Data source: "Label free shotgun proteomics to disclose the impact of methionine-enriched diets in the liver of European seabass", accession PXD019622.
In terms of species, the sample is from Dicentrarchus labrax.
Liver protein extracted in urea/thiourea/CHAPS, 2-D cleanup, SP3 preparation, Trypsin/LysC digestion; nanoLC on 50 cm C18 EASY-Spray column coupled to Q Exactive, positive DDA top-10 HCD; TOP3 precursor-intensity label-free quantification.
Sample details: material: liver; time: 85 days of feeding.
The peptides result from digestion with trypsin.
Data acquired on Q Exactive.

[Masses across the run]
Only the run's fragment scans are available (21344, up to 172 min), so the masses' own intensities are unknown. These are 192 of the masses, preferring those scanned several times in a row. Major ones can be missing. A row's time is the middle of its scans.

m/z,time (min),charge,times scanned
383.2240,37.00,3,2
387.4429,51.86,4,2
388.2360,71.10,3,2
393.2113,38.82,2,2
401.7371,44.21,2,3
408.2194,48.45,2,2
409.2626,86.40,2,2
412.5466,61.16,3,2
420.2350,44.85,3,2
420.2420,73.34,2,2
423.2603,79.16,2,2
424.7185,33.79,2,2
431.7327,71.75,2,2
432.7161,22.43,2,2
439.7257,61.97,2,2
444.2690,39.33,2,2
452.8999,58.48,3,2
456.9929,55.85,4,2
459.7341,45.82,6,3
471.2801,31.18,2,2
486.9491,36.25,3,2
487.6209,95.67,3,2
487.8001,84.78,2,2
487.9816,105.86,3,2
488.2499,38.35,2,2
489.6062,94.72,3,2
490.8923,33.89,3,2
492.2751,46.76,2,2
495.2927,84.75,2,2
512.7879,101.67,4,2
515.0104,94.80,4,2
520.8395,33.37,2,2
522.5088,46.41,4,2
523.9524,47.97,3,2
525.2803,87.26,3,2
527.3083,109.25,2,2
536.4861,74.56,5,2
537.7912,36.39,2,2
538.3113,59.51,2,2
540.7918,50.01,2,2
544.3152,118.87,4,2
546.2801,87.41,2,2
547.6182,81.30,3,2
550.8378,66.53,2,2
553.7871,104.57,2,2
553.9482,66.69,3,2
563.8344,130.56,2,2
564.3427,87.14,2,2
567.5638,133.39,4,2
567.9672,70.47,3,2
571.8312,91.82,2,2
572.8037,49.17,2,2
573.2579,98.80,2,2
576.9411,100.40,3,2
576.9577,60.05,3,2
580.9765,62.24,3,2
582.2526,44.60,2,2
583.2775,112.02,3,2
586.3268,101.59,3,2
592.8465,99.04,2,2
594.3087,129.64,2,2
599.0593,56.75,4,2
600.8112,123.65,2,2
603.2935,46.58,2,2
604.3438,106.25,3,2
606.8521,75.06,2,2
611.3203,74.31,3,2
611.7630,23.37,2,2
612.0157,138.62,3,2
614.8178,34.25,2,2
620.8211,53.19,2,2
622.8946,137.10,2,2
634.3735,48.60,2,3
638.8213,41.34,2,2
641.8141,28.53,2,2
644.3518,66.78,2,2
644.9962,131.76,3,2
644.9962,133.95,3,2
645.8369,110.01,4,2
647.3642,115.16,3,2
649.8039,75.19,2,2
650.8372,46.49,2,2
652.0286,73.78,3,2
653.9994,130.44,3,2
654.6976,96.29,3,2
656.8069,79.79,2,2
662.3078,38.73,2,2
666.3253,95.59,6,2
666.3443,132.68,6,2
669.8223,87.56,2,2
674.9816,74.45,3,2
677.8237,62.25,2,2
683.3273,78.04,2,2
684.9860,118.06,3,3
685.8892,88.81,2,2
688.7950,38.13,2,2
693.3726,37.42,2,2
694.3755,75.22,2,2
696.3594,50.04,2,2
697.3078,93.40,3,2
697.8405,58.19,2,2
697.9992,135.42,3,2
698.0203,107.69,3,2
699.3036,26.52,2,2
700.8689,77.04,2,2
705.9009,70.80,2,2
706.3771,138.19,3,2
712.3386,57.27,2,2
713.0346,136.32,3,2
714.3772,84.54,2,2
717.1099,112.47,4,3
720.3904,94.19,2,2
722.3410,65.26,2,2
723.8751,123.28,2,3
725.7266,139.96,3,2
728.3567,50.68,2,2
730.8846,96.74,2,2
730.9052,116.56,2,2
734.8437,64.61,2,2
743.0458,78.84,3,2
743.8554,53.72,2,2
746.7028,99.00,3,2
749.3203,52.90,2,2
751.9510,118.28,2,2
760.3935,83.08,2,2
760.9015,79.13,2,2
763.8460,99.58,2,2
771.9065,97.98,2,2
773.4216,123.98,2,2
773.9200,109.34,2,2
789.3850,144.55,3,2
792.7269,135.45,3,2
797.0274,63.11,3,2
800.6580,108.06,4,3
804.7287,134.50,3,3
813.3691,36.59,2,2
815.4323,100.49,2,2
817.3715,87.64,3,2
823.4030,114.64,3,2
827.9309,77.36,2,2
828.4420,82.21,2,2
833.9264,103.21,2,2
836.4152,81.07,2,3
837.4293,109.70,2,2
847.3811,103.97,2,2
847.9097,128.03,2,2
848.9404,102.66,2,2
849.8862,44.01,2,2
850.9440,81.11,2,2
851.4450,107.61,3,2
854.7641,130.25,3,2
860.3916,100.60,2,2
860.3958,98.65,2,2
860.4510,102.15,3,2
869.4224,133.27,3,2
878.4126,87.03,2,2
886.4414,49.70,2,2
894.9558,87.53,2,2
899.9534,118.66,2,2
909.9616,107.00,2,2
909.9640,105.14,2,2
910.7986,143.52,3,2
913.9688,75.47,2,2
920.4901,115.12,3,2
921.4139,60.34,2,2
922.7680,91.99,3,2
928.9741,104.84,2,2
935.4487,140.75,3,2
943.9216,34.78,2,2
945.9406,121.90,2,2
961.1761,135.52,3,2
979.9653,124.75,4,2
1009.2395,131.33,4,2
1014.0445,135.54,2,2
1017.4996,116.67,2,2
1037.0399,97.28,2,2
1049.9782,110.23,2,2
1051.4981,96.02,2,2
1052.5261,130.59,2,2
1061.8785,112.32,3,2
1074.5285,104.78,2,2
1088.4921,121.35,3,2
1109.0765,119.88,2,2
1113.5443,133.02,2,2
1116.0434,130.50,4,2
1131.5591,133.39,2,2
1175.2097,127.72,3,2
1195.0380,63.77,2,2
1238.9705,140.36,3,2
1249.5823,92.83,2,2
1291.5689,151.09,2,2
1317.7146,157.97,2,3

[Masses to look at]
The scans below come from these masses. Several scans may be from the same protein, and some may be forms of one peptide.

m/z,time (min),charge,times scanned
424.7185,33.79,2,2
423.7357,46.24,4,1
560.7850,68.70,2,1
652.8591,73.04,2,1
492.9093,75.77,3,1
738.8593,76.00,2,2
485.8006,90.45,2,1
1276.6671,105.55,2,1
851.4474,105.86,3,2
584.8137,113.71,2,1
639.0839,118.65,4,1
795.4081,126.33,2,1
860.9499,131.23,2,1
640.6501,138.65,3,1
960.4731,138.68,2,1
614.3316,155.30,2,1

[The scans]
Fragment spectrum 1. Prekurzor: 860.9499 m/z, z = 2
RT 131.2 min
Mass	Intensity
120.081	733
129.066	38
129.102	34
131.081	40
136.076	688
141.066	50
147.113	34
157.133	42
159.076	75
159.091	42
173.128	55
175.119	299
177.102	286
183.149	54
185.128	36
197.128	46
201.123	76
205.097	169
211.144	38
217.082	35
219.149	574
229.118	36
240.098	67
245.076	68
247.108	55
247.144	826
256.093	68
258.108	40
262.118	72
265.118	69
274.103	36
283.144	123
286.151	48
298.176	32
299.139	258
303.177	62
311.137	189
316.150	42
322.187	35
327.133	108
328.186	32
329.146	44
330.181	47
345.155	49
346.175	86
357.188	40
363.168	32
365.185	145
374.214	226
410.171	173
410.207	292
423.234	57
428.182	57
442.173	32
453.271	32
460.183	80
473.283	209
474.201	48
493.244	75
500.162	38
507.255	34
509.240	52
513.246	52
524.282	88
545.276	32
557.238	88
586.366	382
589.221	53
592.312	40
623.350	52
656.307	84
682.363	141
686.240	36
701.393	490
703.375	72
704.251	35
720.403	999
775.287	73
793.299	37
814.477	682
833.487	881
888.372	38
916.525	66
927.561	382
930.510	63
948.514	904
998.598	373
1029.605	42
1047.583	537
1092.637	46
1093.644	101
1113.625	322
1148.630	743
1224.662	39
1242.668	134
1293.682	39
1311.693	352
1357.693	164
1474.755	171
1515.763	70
Interpreted peaks:
120.08,immonium F
136.08,immonium Y
173.13,int. TV-CO
175.12,y1+
183.15,int. LP-CO
197.13,int. PV
201.12,int. TV
211.14,int. LP
219.15,a2+
229.12,int. DL
247.11,int. YT-H2O
247.14,b2+
265.12,int. YT
283.14,int. FY-CO
298.18,int. PVT
299.14,int. YY-CO
311.14,int. FY
316.15,int. TVD
322.19,y2+
327.13,int. YY
328.19,int. VDL
410.17,int. YYT-H2O
410.21,b3+
423.23,y3+
428.18,int. YYT
474.20,int. FYY
507.26,y4-NH3+
524.28,y4+
623.35,y5+
656.31,b5-H2O+
703.38,y6-NH3+
720.40,y6+
833.49,y7+
930.51,y8-H2O+
948.51,y8+
1047.58,y9+
1148.63,y10+
1293.68,y11-H2O+
1311.69,y11+
1474.76,y12+
ID: VFYYTVDLPVTTFR
P(correct): 0.99
Source protein: NADH dehydrogenase [ubiquinone] 1 beta subcomplex subunit 10 (ndufb10, A0A8C4ETK5)
Looks chimeric with: GFGTDEDAIIDIVAQR (2+), giving b2+ 205.10, b3+ 262.12, y2+ 303.18, b4+ 363.17, y3+ 374.21, y4+ 473.28, y5+ 586.37, y6+ 701.39, b8+ 793.30, y7+ 814.48, y8+ 927.56, y9+ 998.60, y10+ 1113.63, y11+ 1242.67, y12+ 1357.69, y14+ 1515.76

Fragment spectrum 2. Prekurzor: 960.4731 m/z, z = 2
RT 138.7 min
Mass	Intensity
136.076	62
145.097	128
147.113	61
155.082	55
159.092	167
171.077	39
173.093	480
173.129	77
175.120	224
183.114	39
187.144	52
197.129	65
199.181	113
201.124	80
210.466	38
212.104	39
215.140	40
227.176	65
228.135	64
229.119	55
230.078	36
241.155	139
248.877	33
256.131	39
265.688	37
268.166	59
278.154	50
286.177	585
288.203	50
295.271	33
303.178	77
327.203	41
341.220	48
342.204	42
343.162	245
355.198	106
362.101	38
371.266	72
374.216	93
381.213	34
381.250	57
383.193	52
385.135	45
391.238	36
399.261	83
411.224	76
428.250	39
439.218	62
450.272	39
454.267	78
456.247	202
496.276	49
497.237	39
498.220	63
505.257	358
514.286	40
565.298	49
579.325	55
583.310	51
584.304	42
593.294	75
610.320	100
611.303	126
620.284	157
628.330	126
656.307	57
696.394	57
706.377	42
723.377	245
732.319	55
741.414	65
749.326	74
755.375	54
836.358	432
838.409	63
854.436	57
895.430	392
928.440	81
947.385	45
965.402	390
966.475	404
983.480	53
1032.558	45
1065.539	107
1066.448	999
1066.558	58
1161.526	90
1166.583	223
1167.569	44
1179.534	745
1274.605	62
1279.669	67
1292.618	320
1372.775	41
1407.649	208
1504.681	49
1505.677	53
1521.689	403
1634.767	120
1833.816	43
Interpreted peaks:
145.10,a2+
155.08,b2-H2O+
173.09,b2+
175.12,y1+
187.14,int. LT-CO
197.13,int. LT-H2O
199.18,int. LL-CO
201.12,int. DL-CO
215.14,int. LT
227.18,int. LL
228.14,int. LN
229.12,int. DL
230.08,int. ND
268.17,b3-H2O+
286.18,b3+
303.18,y2+
341.22,int. LLN
342.20,int. DLL
343.16,int. LND
371.27,a4+
374.22,y3+
381.25,b4-H2O+
399.26,b4+
456.25,int. LLND
496.28,b5-NH3+
505.26,y4+
610.32,b6-H2O+
611.30,b6-NH3+
620.28,y5+
628.33,b6+
741.41,b7+
749.33,y6+
836.36,y7+
947.39,y8-H2O+
965.40,y8+
1066.45,y9+
1161.53,y10-H2O+
1179.53,y10+
1274.61,y11-H2O+
1292.62,y11+
1407.65,y12+
1521.69,y13+
1634.77,y14+
ID: TALLNDLLTESEDMAQR
P(correct): 0.99
Source protein: Dynamin-1-like protein (dnm1l, A0A8C4IMG3)

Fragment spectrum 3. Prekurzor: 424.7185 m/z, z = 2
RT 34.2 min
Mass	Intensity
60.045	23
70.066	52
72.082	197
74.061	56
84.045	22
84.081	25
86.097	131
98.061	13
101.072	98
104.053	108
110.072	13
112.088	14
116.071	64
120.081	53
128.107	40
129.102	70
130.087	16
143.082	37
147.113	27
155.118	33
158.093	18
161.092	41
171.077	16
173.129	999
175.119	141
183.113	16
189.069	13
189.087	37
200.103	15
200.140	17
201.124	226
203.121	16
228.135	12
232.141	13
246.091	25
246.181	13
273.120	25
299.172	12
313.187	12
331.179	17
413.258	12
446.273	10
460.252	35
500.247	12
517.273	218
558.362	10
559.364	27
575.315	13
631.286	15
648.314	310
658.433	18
Interpreted peaks:
72.08,immonium V
74.06,a1+
86.10,immonium L/I
104.05,immonium M
112.09,immonium R-NH3
158.09,y1-NH3+
173.13,a2+
175.12,y1+
183.11,b2-H2O+
189.07,int. MG
201.12,b2+
228.14,int. GGL
246.09,int. MGG
273.12,y2-NH3+
460.25,y4+
500.25,y5-NH3+
517.27,y5+
631.29,y6-NH3+
648.31,y6+
ID: TVMGGLDR
P(correct): 0.99
Source protein: Ba1 globin, like (hbba1, A0A8C4DPK7)

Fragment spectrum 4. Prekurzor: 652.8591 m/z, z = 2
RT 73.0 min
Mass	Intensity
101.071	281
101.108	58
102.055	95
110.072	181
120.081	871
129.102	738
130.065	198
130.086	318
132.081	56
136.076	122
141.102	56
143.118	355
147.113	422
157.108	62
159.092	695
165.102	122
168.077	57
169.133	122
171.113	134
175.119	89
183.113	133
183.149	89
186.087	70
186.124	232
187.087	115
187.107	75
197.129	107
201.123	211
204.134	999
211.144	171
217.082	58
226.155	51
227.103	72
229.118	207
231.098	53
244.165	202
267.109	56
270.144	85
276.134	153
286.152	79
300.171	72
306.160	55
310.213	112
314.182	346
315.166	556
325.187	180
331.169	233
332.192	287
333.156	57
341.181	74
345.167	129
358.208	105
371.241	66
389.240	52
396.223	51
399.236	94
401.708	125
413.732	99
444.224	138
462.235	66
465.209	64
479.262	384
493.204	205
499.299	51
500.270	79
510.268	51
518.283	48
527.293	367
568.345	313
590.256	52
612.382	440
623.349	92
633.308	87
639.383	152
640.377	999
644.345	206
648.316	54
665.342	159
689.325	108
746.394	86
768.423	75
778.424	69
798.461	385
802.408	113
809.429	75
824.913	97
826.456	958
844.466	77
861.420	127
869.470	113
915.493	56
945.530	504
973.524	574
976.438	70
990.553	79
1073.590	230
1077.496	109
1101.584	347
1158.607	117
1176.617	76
Interpreted peaks: none
ID: no confident match
Part of the spectrum fits: VAPEEHPVLLTEAPLNPK (3+), giving y1+ 147.11, b2+ 171.11, y2+ 244.17, y3+ 358.21, y5+ 568.35, y6+ 639.38, y7+ 768.42, y8+ 869.47

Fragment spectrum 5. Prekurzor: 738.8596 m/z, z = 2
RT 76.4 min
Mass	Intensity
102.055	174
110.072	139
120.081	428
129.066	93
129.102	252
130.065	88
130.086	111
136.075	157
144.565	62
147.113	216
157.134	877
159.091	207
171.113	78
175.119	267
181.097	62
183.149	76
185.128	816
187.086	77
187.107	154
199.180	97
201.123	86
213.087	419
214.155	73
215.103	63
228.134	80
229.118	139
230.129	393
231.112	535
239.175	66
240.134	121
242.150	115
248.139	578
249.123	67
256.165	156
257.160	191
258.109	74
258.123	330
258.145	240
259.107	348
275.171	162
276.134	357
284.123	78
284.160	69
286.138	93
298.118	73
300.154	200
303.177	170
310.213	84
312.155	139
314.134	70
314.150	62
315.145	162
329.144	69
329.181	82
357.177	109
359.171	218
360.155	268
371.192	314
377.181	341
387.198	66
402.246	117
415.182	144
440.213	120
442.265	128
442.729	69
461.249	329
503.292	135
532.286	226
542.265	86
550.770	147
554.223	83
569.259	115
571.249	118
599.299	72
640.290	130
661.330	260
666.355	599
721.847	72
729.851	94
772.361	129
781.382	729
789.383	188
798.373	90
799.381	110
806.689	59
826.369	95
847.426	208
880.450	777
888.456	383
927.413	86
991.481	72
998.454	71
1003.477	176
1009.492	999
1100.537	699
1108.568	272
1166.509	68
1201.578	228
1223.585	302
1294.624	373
Interpreted peaks:
102.06,immonium E
120.08,immonium F
129.10,y1-H2O+
130.09,y1-NH3+
147.11,y1+
159.09,immonium W
248.14,a2+
257.16,y2-H2O+
258.12,b2-H2O+
258.15,y2-NH3+
259.11,b2-NH3+
275.17,y2+
276.13,b2+
312.16,int. PDV
314.13,int. TPD
329.14,int. QEA
357.18,int. VQE
359.17,b3-H2O+
360.16,b3-NH3+
377.18,b3+
440.21,int. PDVQ
461.25,y3+
532.29,y4+
550.77,y9++
569.26,int. PDVQE
571.25,b5-H2O+
640.29,int. PDVQEA
661.33,y5+
729.85,precursor-H2O++
772.36,y6-NH3+
789.38,y6+
798.37,b7-H2O+
888.46,y7+
927.41,b8-H2O+
998.45,b9-H2O+
1003.48,y8+
1100.54,y9+
1201.58,y10+
ID: QFTPDVQEAWQK
P(correct): 0.99
Source protein: Ba1 globin, like (hbba1, A0A8C4DPK7)

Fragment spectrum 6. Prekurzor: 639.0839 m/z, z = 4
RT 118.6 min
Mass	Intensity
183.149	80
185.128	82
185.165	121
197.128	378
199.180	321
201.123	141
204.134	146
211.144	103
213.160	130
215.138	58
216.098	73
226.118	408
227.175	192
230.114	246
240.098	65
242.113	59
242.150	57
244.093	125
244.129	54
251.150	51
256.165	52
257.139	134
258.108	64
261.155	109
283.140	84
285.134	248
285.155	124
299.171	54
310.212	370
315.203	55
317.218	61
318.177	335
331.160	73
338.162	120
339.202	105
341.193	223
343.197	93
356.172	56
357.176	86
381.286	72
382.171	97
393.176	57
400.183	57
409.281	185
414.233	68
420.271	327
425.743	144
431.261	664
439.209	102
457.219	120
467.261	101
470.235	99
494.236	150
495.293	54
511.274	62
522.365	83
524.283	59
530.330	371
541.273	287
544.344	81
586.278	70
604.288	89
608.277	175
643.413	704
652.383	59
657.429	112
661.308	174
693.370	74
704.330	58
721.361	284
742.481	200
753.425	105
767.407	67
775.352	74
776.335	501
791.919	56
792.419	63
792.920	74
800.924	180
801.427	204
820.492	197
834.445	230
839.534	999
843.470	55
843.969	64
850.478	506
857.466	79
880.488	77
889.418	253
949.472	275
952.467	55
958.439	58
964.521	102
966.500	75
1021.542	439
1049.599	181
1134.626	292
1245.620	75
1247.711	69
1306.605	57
Interpreted peaks:
204.13,y2+
230.11,int. SAA
256.17,int. AAI
257.14,a2+
285.13,b2+
285.16,int. LGN
310.21,int. PLV
331.16,b6++
338.16,b3-H2O+
341.19,y3+
343.20,int. SAAI
356.17,b3+
425.74,y8++
439.21,b4-H2O+
457.22,b4+
470.24,y4+
511.27,y10++
541.27,y5+
586.28,b5-H2O+
604.29,b5+
661.31,b6+
753.43,y7+
776.34,b7+
850.48,y8+
880.49,y18-H2O++
889.42,b8+
958.44,b9-H2O+
964.52,y9+
1021.54,y10+
1134.63,y11+
1247.71,y12+
1306.61,b13+
ID: HFATFGN(deam)LSTSAAILGNPLVAEHGK
P(correct): 0.99
Source protein: Ba1 globin, like (hbba1, A0A8C4DPK7)

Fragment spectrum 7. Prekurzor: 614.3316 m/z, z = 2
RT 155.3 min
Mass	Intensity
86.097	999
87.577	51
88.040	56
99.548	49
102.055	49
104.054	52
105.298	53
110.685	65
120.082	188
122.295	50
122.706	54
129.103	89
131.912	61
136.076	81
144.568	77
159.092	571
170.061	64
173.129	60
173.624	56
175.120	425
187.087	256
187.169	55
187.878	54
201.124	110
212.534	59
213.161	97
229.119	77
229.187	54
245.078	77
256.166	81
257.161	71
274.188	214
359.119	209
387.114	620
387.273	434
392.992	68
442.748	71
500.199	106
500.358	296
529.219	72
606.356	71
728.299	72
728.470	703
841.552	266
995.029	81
Interpreted peaks:
86.10,immonium L/I
88.04,immonium D
159.09,immonium W
175.12,y1+
201.12,int. LD-CO
213.16,int. LV
229.12,int. LD
257.16,y2-NH3+
274.19,y2+
359.12,a3+
387.11,b3+
387.27,y3+
500.20,b4+
500.36,y4+
728.47,y6+
841.55,y7+
ID: C(pyrocam)GWLDLILVR
P(correct): 0.70
Source protein: Adenylosuccinate synthetase (adssl, A0A8C4I7Z0), if the peptide is right

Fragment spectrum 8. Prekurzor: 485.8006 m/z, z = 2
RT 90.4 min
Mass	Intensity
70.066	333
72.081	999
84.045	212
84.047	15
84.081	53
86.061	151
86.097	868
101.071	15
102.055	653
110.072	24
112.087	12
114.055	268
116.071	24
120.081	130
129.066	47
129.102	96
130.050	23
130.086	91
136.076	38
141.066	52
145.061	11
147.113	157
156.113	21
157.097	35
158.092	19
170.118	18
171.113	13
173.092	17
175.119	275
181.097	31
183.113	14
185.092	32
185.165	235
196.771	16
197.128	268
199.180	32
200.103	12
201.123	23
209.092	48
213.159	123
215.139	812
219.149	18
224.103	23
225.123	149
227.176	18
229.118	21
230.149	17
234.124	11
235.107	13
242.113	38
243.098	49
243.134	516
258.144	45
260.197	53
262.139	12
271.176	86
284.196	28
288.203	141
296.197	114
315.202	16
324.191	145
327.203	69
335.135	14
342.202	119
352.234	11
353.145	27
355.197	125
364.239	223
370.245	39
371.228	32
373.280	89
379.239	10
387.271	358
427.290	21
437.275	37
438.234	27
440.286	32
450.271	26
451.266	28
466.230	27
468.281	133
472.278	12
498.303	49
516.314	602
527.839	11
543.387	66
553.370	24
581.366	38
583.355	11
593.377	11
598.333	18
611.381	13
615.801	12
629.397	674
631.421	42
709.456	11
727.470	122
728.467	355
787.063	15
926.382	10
Interpreted peaks:
72.08,immonium V
84.05,immonium E-H2O
86.10,immonium L/I
102.06,a1+
112.09,immonium R-NH3
158.09,y1-NH3+
175.12,y1+
185.17,int. LV-CO
201.12,int. EV-CO
213.16,int. LV
215.14,a2+
225.12,b2-H2O+
229.12,int. EV
243.13,b2+
271.18,y2-NH3+
288.20,y2+
315.20,y5++
324.19,b3-H2O+
342.20,b3+
370.25,y3-NH3+
387.27,y3+
437.28,b4-H2O+
498.30,y4-H2O+
516.31,y4+
611.38,y5-H2O+
629.40,y5+
728.47,y6+
ID: ELVLEVIR
P(correct): 0.99
Source protein: K Homology domain-containing protein (LOC127365047, A0A8P4K8F4)

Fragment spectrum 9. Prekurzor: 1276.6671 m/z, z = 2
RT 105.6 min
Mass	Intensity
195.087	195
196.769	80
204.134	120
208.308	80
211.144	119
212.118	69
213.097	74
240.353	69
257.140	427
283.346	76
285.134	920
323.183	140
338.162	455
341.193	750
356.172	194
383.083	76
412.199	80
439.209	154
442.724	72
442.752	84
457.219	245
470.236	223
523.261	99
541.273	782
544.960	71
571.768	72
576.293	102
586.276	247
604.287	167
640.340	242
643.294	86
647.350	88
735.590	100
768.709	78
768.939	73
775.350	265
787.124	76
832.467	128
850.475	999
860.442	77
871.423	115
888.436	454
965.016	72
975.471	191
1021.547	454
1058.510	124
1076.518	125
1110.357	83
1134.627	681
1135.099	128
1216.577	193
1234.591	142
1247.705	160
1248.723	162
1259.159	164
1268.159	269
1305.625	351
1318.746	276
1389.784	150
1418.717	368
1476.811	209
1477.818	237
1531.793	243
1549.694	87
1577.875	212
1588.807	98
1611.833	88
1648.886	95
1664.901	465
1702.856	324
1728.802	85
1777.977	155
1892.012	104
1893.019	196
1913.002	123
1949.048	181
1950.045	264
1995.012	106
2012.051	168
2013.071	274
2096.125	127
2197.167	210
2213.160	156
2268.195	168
Against scan 6, this peptide measures about 0.99 Da lighter. The peaks in common include that scan's y2+, y3+, y4+, y5+, y8+, y10+, y11+ and y12+. Shifted by that mass: that scan's b7+ to 775.35, b8+ to 888.44, b13+ to 1305.63.
Interpreted peaks:
195.09,int. HG
204.13,y2+
211.14,int. PL
257.14,a2+
285.13,b2+
323.18,y3-H2O+
338.16,b3-H2O+
341.19,y3+
356.17,b3+
439.21,b4-H2O+
457.22,b4+
470.24,y4+
523.26,y5-H2O+
541.27,y5+
576.29,a5+
586.28,b5-H2O+
604.29,b5+
640.34,y6+
643.29,b6-H2O+
647.35,int. PLVAEH
775.35,b7+
832.47,y8-H2O+
850.48,y8+
860.44,a8+
888.44,b8+
975.47,b9+
1021.55,y10+
1058.51,b10-H2O+
1076.52,b10+
1134.63,y11+
1216.58,b12-H2O+
1234.59,b12+
1247.71,y12+
1268.16,precursor-NH3++
1305.63,b13+
1318.75,y13+
1389.78,y14+
1418.72,b14+
1476.81,y15+
1477.82,y15+ iso1
1531.79,b15+
1577.88,y16+
1588.81,b16+
1664.90,y17+
1702.86,b17+
1777.98,y18+
1892.01,y19+
1893.02,y19+ iso1
1913.00,b19+
1949.05,y20+
1950.05,y20+ iso1
1995.01,b20-NH3+
2012.05,b20+
2013.07,b20+ iso1
2096.13,y21+
2197.17,y22+
2268.20,y23+
ID: HFATFGNLSTSAAILGNPLVAEHGK
P(correct): 0.99
Source protein: Ba1 globin, like (hbba1, A0A8C4DPK7)

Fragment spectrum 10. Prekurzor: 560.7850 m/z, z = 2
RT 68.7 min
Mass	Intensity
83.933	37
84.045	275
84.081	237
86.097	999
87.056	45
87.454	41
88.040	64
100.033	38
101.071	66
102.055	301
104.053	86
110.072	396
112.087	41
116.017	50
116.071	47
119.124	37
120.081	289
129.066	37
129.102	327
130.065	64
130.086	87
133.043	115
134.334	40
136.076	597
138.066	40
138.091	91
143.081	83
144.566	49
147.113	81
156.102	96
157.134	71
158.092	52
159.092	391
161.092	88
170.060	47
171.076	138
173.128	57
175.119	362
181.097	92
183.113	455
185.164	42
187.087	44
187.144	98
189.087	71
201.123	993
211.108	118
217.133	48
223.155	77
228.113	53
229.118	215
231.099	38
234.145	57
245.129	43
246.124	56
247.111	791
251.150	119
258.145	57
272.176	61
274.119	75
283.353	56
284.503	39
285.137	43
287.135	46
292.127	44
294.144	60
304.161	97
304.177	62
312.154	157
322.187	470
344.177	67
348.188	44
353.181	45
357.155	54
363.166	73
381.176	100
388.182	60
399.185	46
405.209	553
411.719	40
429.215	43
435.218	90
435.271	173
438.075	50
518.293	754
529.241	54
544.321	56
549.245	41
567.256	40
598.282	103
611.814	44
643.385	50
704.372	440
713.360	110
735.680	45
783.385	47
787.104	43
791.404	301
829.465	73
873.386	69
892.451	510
Interpreted peaks:
84.05,immonium E-H2O
86.10,immonium L/I
102.06,a1+
112.09,immonium R-NH3
158.09,y1-NH3+
159.09,immonium W
161.09,int. TS-CO
171.08,int. TS-H2O
175.12,y1+
189.09,int. TS
201.12,a2+
211.11,b2-H2O+
229.12,b2+
231.10,int. TE
246.12,int. SW-CO
274.12,int. SW
287.14,y2-NH3+
304.16,y2+
312.15,b3-H2O+
344.18,y5-NH3++
388.18,y3-NH3+
399.19,b4-H2O+
405.21,y3+
518.29,y4+
704.37,y5+
791.40,y6+
892.45,y7+
ID: EVTSWITER
P(correct): 0.99
Source protein: Monoglyceride lipase (mgll, A0A8P4K2Q7)

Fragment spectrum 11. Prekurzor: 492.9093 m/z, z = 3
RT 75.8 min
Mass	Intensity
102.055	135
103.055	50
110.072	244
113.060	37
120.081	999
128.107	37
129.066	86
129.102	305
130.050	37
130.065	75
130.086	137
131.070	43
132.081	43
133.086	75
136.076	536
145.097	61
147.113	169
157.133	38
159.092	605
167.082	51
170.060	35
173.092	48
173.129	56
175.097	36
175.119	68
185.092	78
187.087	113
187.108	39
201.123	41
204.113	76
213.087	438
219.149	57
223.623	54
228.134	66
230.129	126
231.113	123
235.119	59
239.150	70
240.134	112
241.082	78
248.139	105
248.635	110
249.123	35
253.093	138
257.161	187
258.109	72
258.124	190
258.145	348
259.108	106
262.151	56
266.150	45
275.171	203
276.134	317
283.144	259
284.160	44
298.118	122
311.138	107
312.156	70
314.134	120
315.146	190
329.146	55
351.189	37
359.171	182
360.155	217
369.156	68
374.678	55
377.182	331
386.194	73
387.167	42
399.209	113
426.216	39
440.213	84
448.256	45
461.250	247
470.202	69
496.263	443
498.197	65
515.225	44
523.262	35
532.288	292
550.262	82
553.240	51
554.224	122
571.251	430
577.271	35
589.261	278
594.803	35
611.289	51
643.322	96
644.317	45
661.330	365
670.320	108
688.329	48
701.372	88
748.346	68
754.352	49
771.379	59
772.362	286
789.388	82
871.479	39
The same neutral mass as scan 5, at another charge. Recurring here: that scan's b2+, b3+, y1+, y2+, y3+, y4+, y5+ and y6+.
Interpreted peaks:
102.06,immonium E
120.08,immonium F
129.10,y1-H2O+
130.09,y1-NH3+
147.11,y1+
159.09,immonium W
185.09,int. PD-CO
213.09,int. PD
228.13,int. VQ
231.11,int. FT-H2O
248.14,a2+
249.12,int. FT
257.16,y2-H2O+
258.11,int. QE
258.12,b2-H2O+
258.15,y2-NH3+
259.11,b2-NH3+
275.17,y2+
276.13,b2+
312.16,int. PDV
314.13,int. TPD
315.15,int. WQ
329.15,int. QEA
359.17,b3-H2O+
360.16,b3-NH3+
369.16,int. EAW-H2O
377.18,b3+
386.19,y6-H2O++
387.17,int. EAW
440.21,int. PDVQ
461.25,y3+
515.23,int. QEAW
532.29,y4+
571.25,b5-H2O+
589.26,b5+
643.32,y5-H2O+
661.33,y5+
670.32,b6-H2O+
688.33,b6+
771.38,y6-H2O+
772.36,y6-NH3+
789.39,y6+
ID: QFTPDVQEAWQK
P(correct): 0.99
Source protein: Ba1 globin, like (hbba1, A0A8C4DPK7)

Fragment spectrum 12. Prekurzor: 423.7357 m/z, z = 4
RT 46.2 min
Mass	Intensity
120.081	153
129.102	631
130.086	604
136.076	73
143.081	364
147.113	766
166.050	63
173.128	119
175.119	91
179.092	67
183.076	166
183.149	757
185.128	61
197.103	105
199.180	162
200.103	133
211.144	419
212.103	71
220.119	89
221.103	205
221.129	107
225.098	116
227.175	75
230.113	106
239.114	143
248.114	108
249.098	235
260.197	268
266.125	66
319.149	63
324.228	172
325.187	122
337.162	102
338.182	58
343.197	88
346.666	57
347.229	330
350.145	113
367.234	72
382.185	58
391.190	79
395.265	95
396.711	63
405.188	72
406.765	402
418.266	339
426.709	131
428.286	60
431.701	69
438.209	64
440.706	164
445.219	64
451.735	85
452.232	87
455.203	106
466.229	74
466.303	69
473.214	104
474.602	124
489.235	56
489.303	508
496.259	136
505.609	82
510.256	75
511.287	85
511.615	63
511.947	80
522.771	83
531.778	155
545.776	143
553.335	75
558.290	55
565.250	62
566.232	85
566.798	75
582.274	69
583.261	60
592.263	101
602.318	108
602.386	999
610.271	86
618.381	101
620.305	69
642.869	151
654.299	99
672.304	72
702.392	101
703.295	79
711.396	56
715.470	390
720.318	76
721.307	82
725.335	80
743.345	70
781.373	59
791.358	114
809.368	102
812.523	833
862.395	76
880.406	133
Interpreted peaks:
120.08,immonium F
129.10,y1-H2O+
130.09,y1-NH3+
143.08,b2+
147.11,y1+
183.15,int. PL-CO
185.13,int. LA
197.10,int. SH-CO
199.18,int. LL-CO
200.10,int. AQ
211.14,int. PL
212.10,int. AAS-H2O
221.10,int. HT-H2O
225.10,int. SH
227.18,int. LL
230.11,int. AAS
239.11,int. HT
260.20,y2+
266.13,int. QH
324.23,int. PLL
337.16,int. AQH
343.20,int. LAAS
347.23,y3+
395.27,int. PLLA
406.77,y8++
418.27,y4+
431.70,b8-H2O++
438.21,int. AQHT
440.71,b8++
466.30,int. PLLAA
473.21,int. HTFS
474.60,y13+++
489.24,b9++
489.30,y5+
545.78,b10++
553.34,int. PLLAAS
602.32,b11++
602.39,y6+
642.87,y12++
702.39,y13-H2O++
711.40,y13++
715.47,y7+
725.34,b7-H2O+
743.35,b7+
812.52,y8+
862.40,b8-H2O+
880.41,b8+
ID: AAQHTFSHPLLAASLK
P(correct): 0.99
Source protein: Transducin beta-like protein 2 (A0A8C4F1F4)

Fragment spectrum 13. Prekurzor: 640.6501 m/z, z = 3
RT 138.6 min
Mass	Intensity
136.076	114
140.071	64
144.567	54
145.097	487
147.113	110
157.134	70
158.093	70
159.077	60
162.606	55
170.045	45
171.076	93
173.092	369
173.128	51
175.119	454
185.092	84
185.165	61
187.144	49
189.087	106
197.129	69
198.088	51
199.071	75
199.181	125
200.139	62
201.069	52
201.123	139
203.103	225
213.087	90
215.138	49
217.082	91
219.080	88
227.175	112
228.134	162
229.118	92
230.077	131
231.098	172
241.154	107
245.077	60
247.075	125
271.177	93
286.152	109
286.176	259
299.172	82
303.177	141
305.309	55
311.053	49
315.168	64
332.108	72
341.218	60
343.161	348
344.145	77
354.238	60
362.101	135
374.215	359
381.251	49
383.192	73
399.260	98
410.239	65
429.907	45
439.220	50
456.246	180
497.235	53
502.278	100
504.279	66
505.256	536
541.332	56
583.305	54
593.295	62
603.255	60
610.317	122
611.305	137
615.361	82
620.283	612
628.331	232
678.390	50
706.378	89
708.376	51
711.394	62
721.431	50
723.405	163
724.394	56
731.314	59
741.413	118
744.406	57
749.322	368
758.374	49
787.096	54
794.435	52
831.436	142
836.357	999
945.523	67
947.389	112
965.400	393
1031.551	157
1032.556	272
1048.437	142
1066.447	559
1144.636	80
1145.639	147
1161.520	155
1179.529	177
Same neutral mass as scan 2, in a different charge state and at about the same time. Recurring here: scan 2's y3+, y4+, y5+, y6+, y7+, y8+, y9+ and y10+.
Interpreted peaks:
145.10,a2+
158.09,y1-NH3+
173.09,b2+
175.12,y1+
187.14,int. LT-CO
189.09,int. ES-CO
197.13,int. LT-H2O
199.07,int. ES-H2O
199.18,int. LL-CO
200.14,int. LN-CO
201.12,int. DL-CO
203.10,int. TE-CO
213.09,int. TE-H2O
215.14,int. LT
217.08,int. ES
227.18,int. LL
228.13,int. LN
229.12,int. DL
230.08,int. ND
231.10,int. TE
245.08,int. ED
286.15,y2-NH3+
286.18,b3+
303.18,y2+
332.11,int. SED
341.22,int. LLN
343.16,int. LND
374.22,y3+
381.25,b4-H2O+
399.26,b4+
456.25,int. LLND
505.26,y4+
603.26,y5-NH3+
610.32,b6-H2O+
611.31,b6-NH3+
620.28,y5+
628.33,b6+
723.41,b7-H2O+
724.39,b7-NH3+
731.31,y6-H2O+
741.41,b7+
749.32,y6+
836.36,y7+
947.39,y8-H2O+
965.40,y8+
1048.44,y9-H2O+
1066.45,y9+
1161.52,y10-H2O+
1179.53,y10+
ID: TALLNDLLTESEDMAQR
P(correct): 0.99
Source protein: Dynamin-1-like protein (dnm1l, A0A8C4IMG3)
Looks chimeric with: MDDLAGGLISLSELHAFK (3+), giving y1+ 147.11, b2+ 247.08, b3+ 362.10, y4+ 502.28, y5+ 615.36, y6+ 744.41, y7+ 831.44, y9+ 1031.55, y10+ 1144.64

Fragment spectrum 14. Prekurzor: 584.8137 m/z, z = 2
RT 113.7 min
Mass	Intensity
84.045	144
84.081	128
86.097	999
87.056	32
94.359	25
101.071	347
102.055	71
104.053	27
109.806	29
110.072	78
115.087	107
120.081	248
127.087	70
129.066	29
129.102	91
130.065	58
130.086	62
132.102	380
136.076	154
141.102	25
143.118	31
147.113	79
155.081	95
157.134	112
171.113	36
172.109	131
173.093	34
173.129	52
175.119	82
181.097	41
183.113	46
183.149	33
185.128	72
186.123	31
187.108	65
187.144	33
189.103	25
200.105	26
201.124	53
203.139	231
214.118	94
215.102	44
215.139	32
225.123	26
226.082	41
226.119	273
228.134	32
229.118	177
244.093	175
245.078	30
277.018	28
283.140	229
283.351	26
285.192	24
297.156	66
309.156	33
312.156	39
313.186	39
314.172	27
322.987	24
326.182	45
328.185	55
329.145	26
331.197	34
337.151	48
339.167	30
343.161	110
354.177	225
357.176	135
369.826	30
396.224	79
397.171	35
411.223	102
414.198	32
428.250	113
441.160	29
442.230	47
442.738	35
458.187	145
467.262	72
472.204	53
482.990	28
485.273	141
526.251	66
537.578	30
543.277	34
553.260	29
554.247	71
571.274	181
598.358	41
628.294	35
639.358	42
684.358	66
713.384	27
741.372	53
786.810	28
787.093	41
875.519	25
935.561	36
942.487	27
Interpreted peaks:
84.05,immonium E-H2O
86.10,immonium L/I
87.06,immonium N
101.07,immonium Q
102.06,immonium E
132.10,y1+
185.13,y2-H2O+
201.12,a2+
203.14,y2+
229.12,b2+
283.14,int. GPQ
297.16,int. PQA
313.19,y3-H2O+
314.17,y3-NH3+
328.19,b3+
329.15,int. DVN
331.20,y3+
339.17,int. NEI-H2O
343.16,int. VNE
354.18,int. GPQA
357.18,int. NEI
396.22,int. IGPQ
411.22,y4-NH3+
414.20,int. NEIG
428.25,y4+
442.23,b4+
458.19,int. DVNE
485.27,y5+
543.28,a5+
553.26,b5-H2O+
554.25,b5-NH3+
571.27,b5+
598.36,y6+
684.36,b6+
713.38,a7+
741.37,b7+
ID: IDVNEIGPQAL
P(correct): 0.99
Source protein: Ba1 globin, like (hbba1, A0A8C4DPK7)

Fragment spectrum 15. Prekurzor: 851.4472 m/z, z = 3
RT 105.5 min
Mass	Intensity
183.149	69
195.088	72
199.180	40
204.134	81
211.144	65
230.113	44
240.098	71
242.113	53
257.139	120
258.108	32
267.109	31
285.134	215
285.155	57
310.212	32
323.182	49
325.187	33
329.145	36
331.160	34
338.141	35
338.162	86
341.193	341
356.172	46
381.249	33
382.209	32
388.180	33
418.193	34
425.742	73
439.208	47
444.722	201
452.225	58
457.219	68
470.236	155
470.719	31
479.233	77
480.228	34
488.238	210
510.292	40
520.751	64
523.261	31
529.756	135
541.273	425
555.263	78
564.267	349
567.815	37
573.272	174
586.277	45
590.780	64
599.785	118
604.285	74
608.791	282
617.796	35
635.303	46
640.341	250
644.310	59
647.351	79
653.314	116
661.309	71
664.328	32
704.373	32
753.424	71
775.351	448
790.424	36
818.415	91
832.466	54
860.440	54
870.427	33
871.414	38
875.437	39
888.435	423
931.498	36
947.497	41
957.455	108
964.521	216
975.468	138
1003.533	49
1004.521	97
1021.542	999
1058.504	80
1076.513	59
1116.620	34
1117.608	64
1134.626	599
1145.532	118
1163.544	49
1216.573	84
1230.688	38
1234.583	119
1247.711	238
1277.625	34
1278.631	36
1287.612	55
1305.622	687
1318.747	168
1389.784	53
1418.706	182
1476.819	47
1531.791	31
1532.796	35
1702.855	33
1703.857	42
The same neutral mass as scan 9, at another charge and at about the same time. Shared peaks include scan 9's y5+, y6+, y10+, y11+, y12+, y13+, y14+ and y15+.
Interpreted peaks:
183.15,int. PL-CO
195.09,int. HG
204.13,y2+
211.14,int. PL
230.11,int. SAA
257.14,a2+
267.11,int. EH
285.13,b2+
285.16,int. GNL
310.21,int. PLV
323.18,y3-H2O+
325.19,int. NPL
331.16,b6++
338.16,b3-H2O+
341.19,y3+
356.17,b3+
381.25,int. PLVA
382.21,int. LGNP
388.18,b7++
425.74,y8++
439.21,b4-H2O+
444.72,b8++
452.23,y4-H2O+
457.22,b4+
470.24,y4+
479.23,b9-H2O++
488.24,b9++
510.29,int. PLVAE
523.26,y5-H2O+
529.76,b10-H2O++
541.27,y5+
567.82,y11++
573.27,b11-H2O++
586.28,b5-H2O+
604.29,b5+
608.79,b12-H2O++
617.80,b12++
640.34,y6+
644.31,b13-H2O++
647.35,int. PLVAEH
653.31,b13++
661.31,b6+
753.42,y7+
775.35,b7+
832.47,y8-H2O+
860.44,a8+
870.43,b8-H2O+
871.41,b8-NH3+
888.44,b8+
947.50,y9-NH3+
957.46,b9-H2O+
964.52,y9+
975.47,b9+
1003.53,y10-H2O+
1004.52,y10-NH3+
1021.54,y10+
1058.50,b10-H2O+
1076.51,b10+
1116.62,y11-H2O+
1117.61,y11-NH3+
1134.63,y11+
1145.53,b11-H2O+
1163.54,b11+
1216.57,b12-H2O+
1230.69,y12-NH3+
1234.58,b12+
1247.71,y12+
1277.63,a13+
1278.63,a13+ iso1
1287.61,b13-H2O+
1305.62,b13+
1318.75,y13+
1389.78,y14+
1418.71,b14+
1476.82,y15+
1531.79,b15+
1532.80,b15+ iso1
1702.86,b17+
1703.86,b17+ iso1
ID: HFATFGNLSTSAAILGNPLVAEHGK
P(correct): 0.99
Source protein: Ba1 globin, like (hbba1, A0A8C4DPK7)

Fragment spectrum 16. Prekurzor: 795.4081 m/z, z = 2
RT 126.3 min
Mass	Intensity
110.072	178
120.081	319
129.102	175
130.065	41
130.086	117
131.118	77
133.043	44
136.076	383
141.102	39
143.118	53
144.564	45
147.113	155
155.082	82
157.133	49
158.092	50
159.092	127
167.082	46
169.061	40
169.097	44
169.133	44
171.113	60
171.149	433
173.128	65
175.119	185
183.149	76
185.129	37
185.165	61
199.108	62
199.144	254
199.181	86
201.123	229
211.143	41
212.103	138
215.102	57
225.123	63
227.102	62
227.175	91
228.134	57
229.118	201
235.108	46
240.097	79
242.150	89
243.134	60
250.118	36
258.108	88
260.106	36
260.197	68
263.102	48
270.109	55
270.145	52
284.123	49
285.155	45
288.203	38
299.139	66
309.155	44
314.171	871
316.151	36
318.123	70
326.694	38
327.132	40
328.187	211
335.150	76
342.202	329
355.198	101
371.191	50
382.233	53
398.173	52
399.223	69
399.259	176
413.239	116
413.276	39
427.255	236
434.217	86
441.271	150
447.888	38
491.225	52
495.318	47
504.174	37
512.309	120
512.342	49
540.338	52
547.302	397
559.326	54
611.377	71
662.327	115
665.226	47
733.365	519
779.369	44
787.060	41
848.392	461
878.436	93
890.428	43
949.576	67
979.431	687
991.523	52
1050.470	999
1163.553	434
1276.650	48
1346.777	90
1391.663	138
Interpreted peaks:
133.04,immonium C(cam)
157.13,int. LA-CO
158.09,y1-NH3+
171.15,a2+
175.12,y1+
185.13,int. LA
199.14,b2+
199.18,int. LL-CO
201.12,int. DL-CO
215.10,int. VD
227.18,int. LL
229.12,int. DL
260.11,int. VC(cam)
314.17,b3+
318.12,y2-NH3+
328.19,int. VDL
335.15,y2+
342.20,int. DLL
399.22,int. ADIV
399.26,a4+
413.24,int. DLLA
427.26,b4+
434.22,y3+
441.27,int. VDLL
512.34,a5+
540.34,b5+
547.30,y4+
611.38,b6+
662.33,y5+
733.37,y6+
848.39,y7+
979.43,y8+
1050.47,y9+
1163.55,y10+
1391.66,y12+
ID: VVDLLAMDADIVC(cam)R
P(correct): 0.99
Source protein: Adenylosuccinate synthetase (adssl, A0A8C4I7Z0)

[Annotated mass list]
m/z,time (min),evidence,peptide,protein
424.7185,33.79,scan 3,TVMGGLDR,hbba1
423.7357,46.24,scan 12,AAQHTFSHPLLAASLK,Transducin beta-like protein 2 (A0A8C4F1F4)
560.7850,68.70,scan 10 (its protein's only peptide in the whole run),EVTSWITER,mgll (rests on one peptide)
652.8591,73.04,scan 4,unassigned,-
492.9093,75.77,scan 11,QFTPDVQEAWQK,hbba1
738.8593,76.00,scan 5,QFTPDVQEAWQK,hbba1
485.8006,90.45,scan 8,ELVLEVIR,K Homology domain-containing protein (A0A8P4K8F4)
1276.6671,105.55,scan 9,HFATFGNLSTSAAILGNPLVAEHGK,hbba1
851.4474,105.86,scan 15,HFATFGNLSTSAAILGNPLVAEHGK,hbba1
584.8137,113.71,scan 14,IDVNEIGPQAL,hbba1
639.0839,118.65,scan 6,HFATFGN(deam)LSTSAAILGNPLVAEHGK,hbba1
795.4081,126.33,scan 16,VVDLLAMDADIVC(cam)R,adssl
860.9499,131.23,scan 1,VFYYTVDLPVTTFR,ndufb10
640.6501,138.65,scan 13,TALLNDLLTESEDMAQR,dnm1l
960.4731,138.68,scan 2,TALLNDLLTESEDMAQR,dnm1l
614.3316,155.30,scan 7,C(pyrocam)GWLDLILVR (uncertain),"adssl, if the peptide is right"

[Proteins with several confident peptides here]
- Scans 3, 5, 6, 9, 11, 14 and 15: 4 peptides of Ba1 globin, like (hbba1, A0A8C4DPK7). These scans cover residues 19-29, 42-74 and 150-161 of its 175 residues.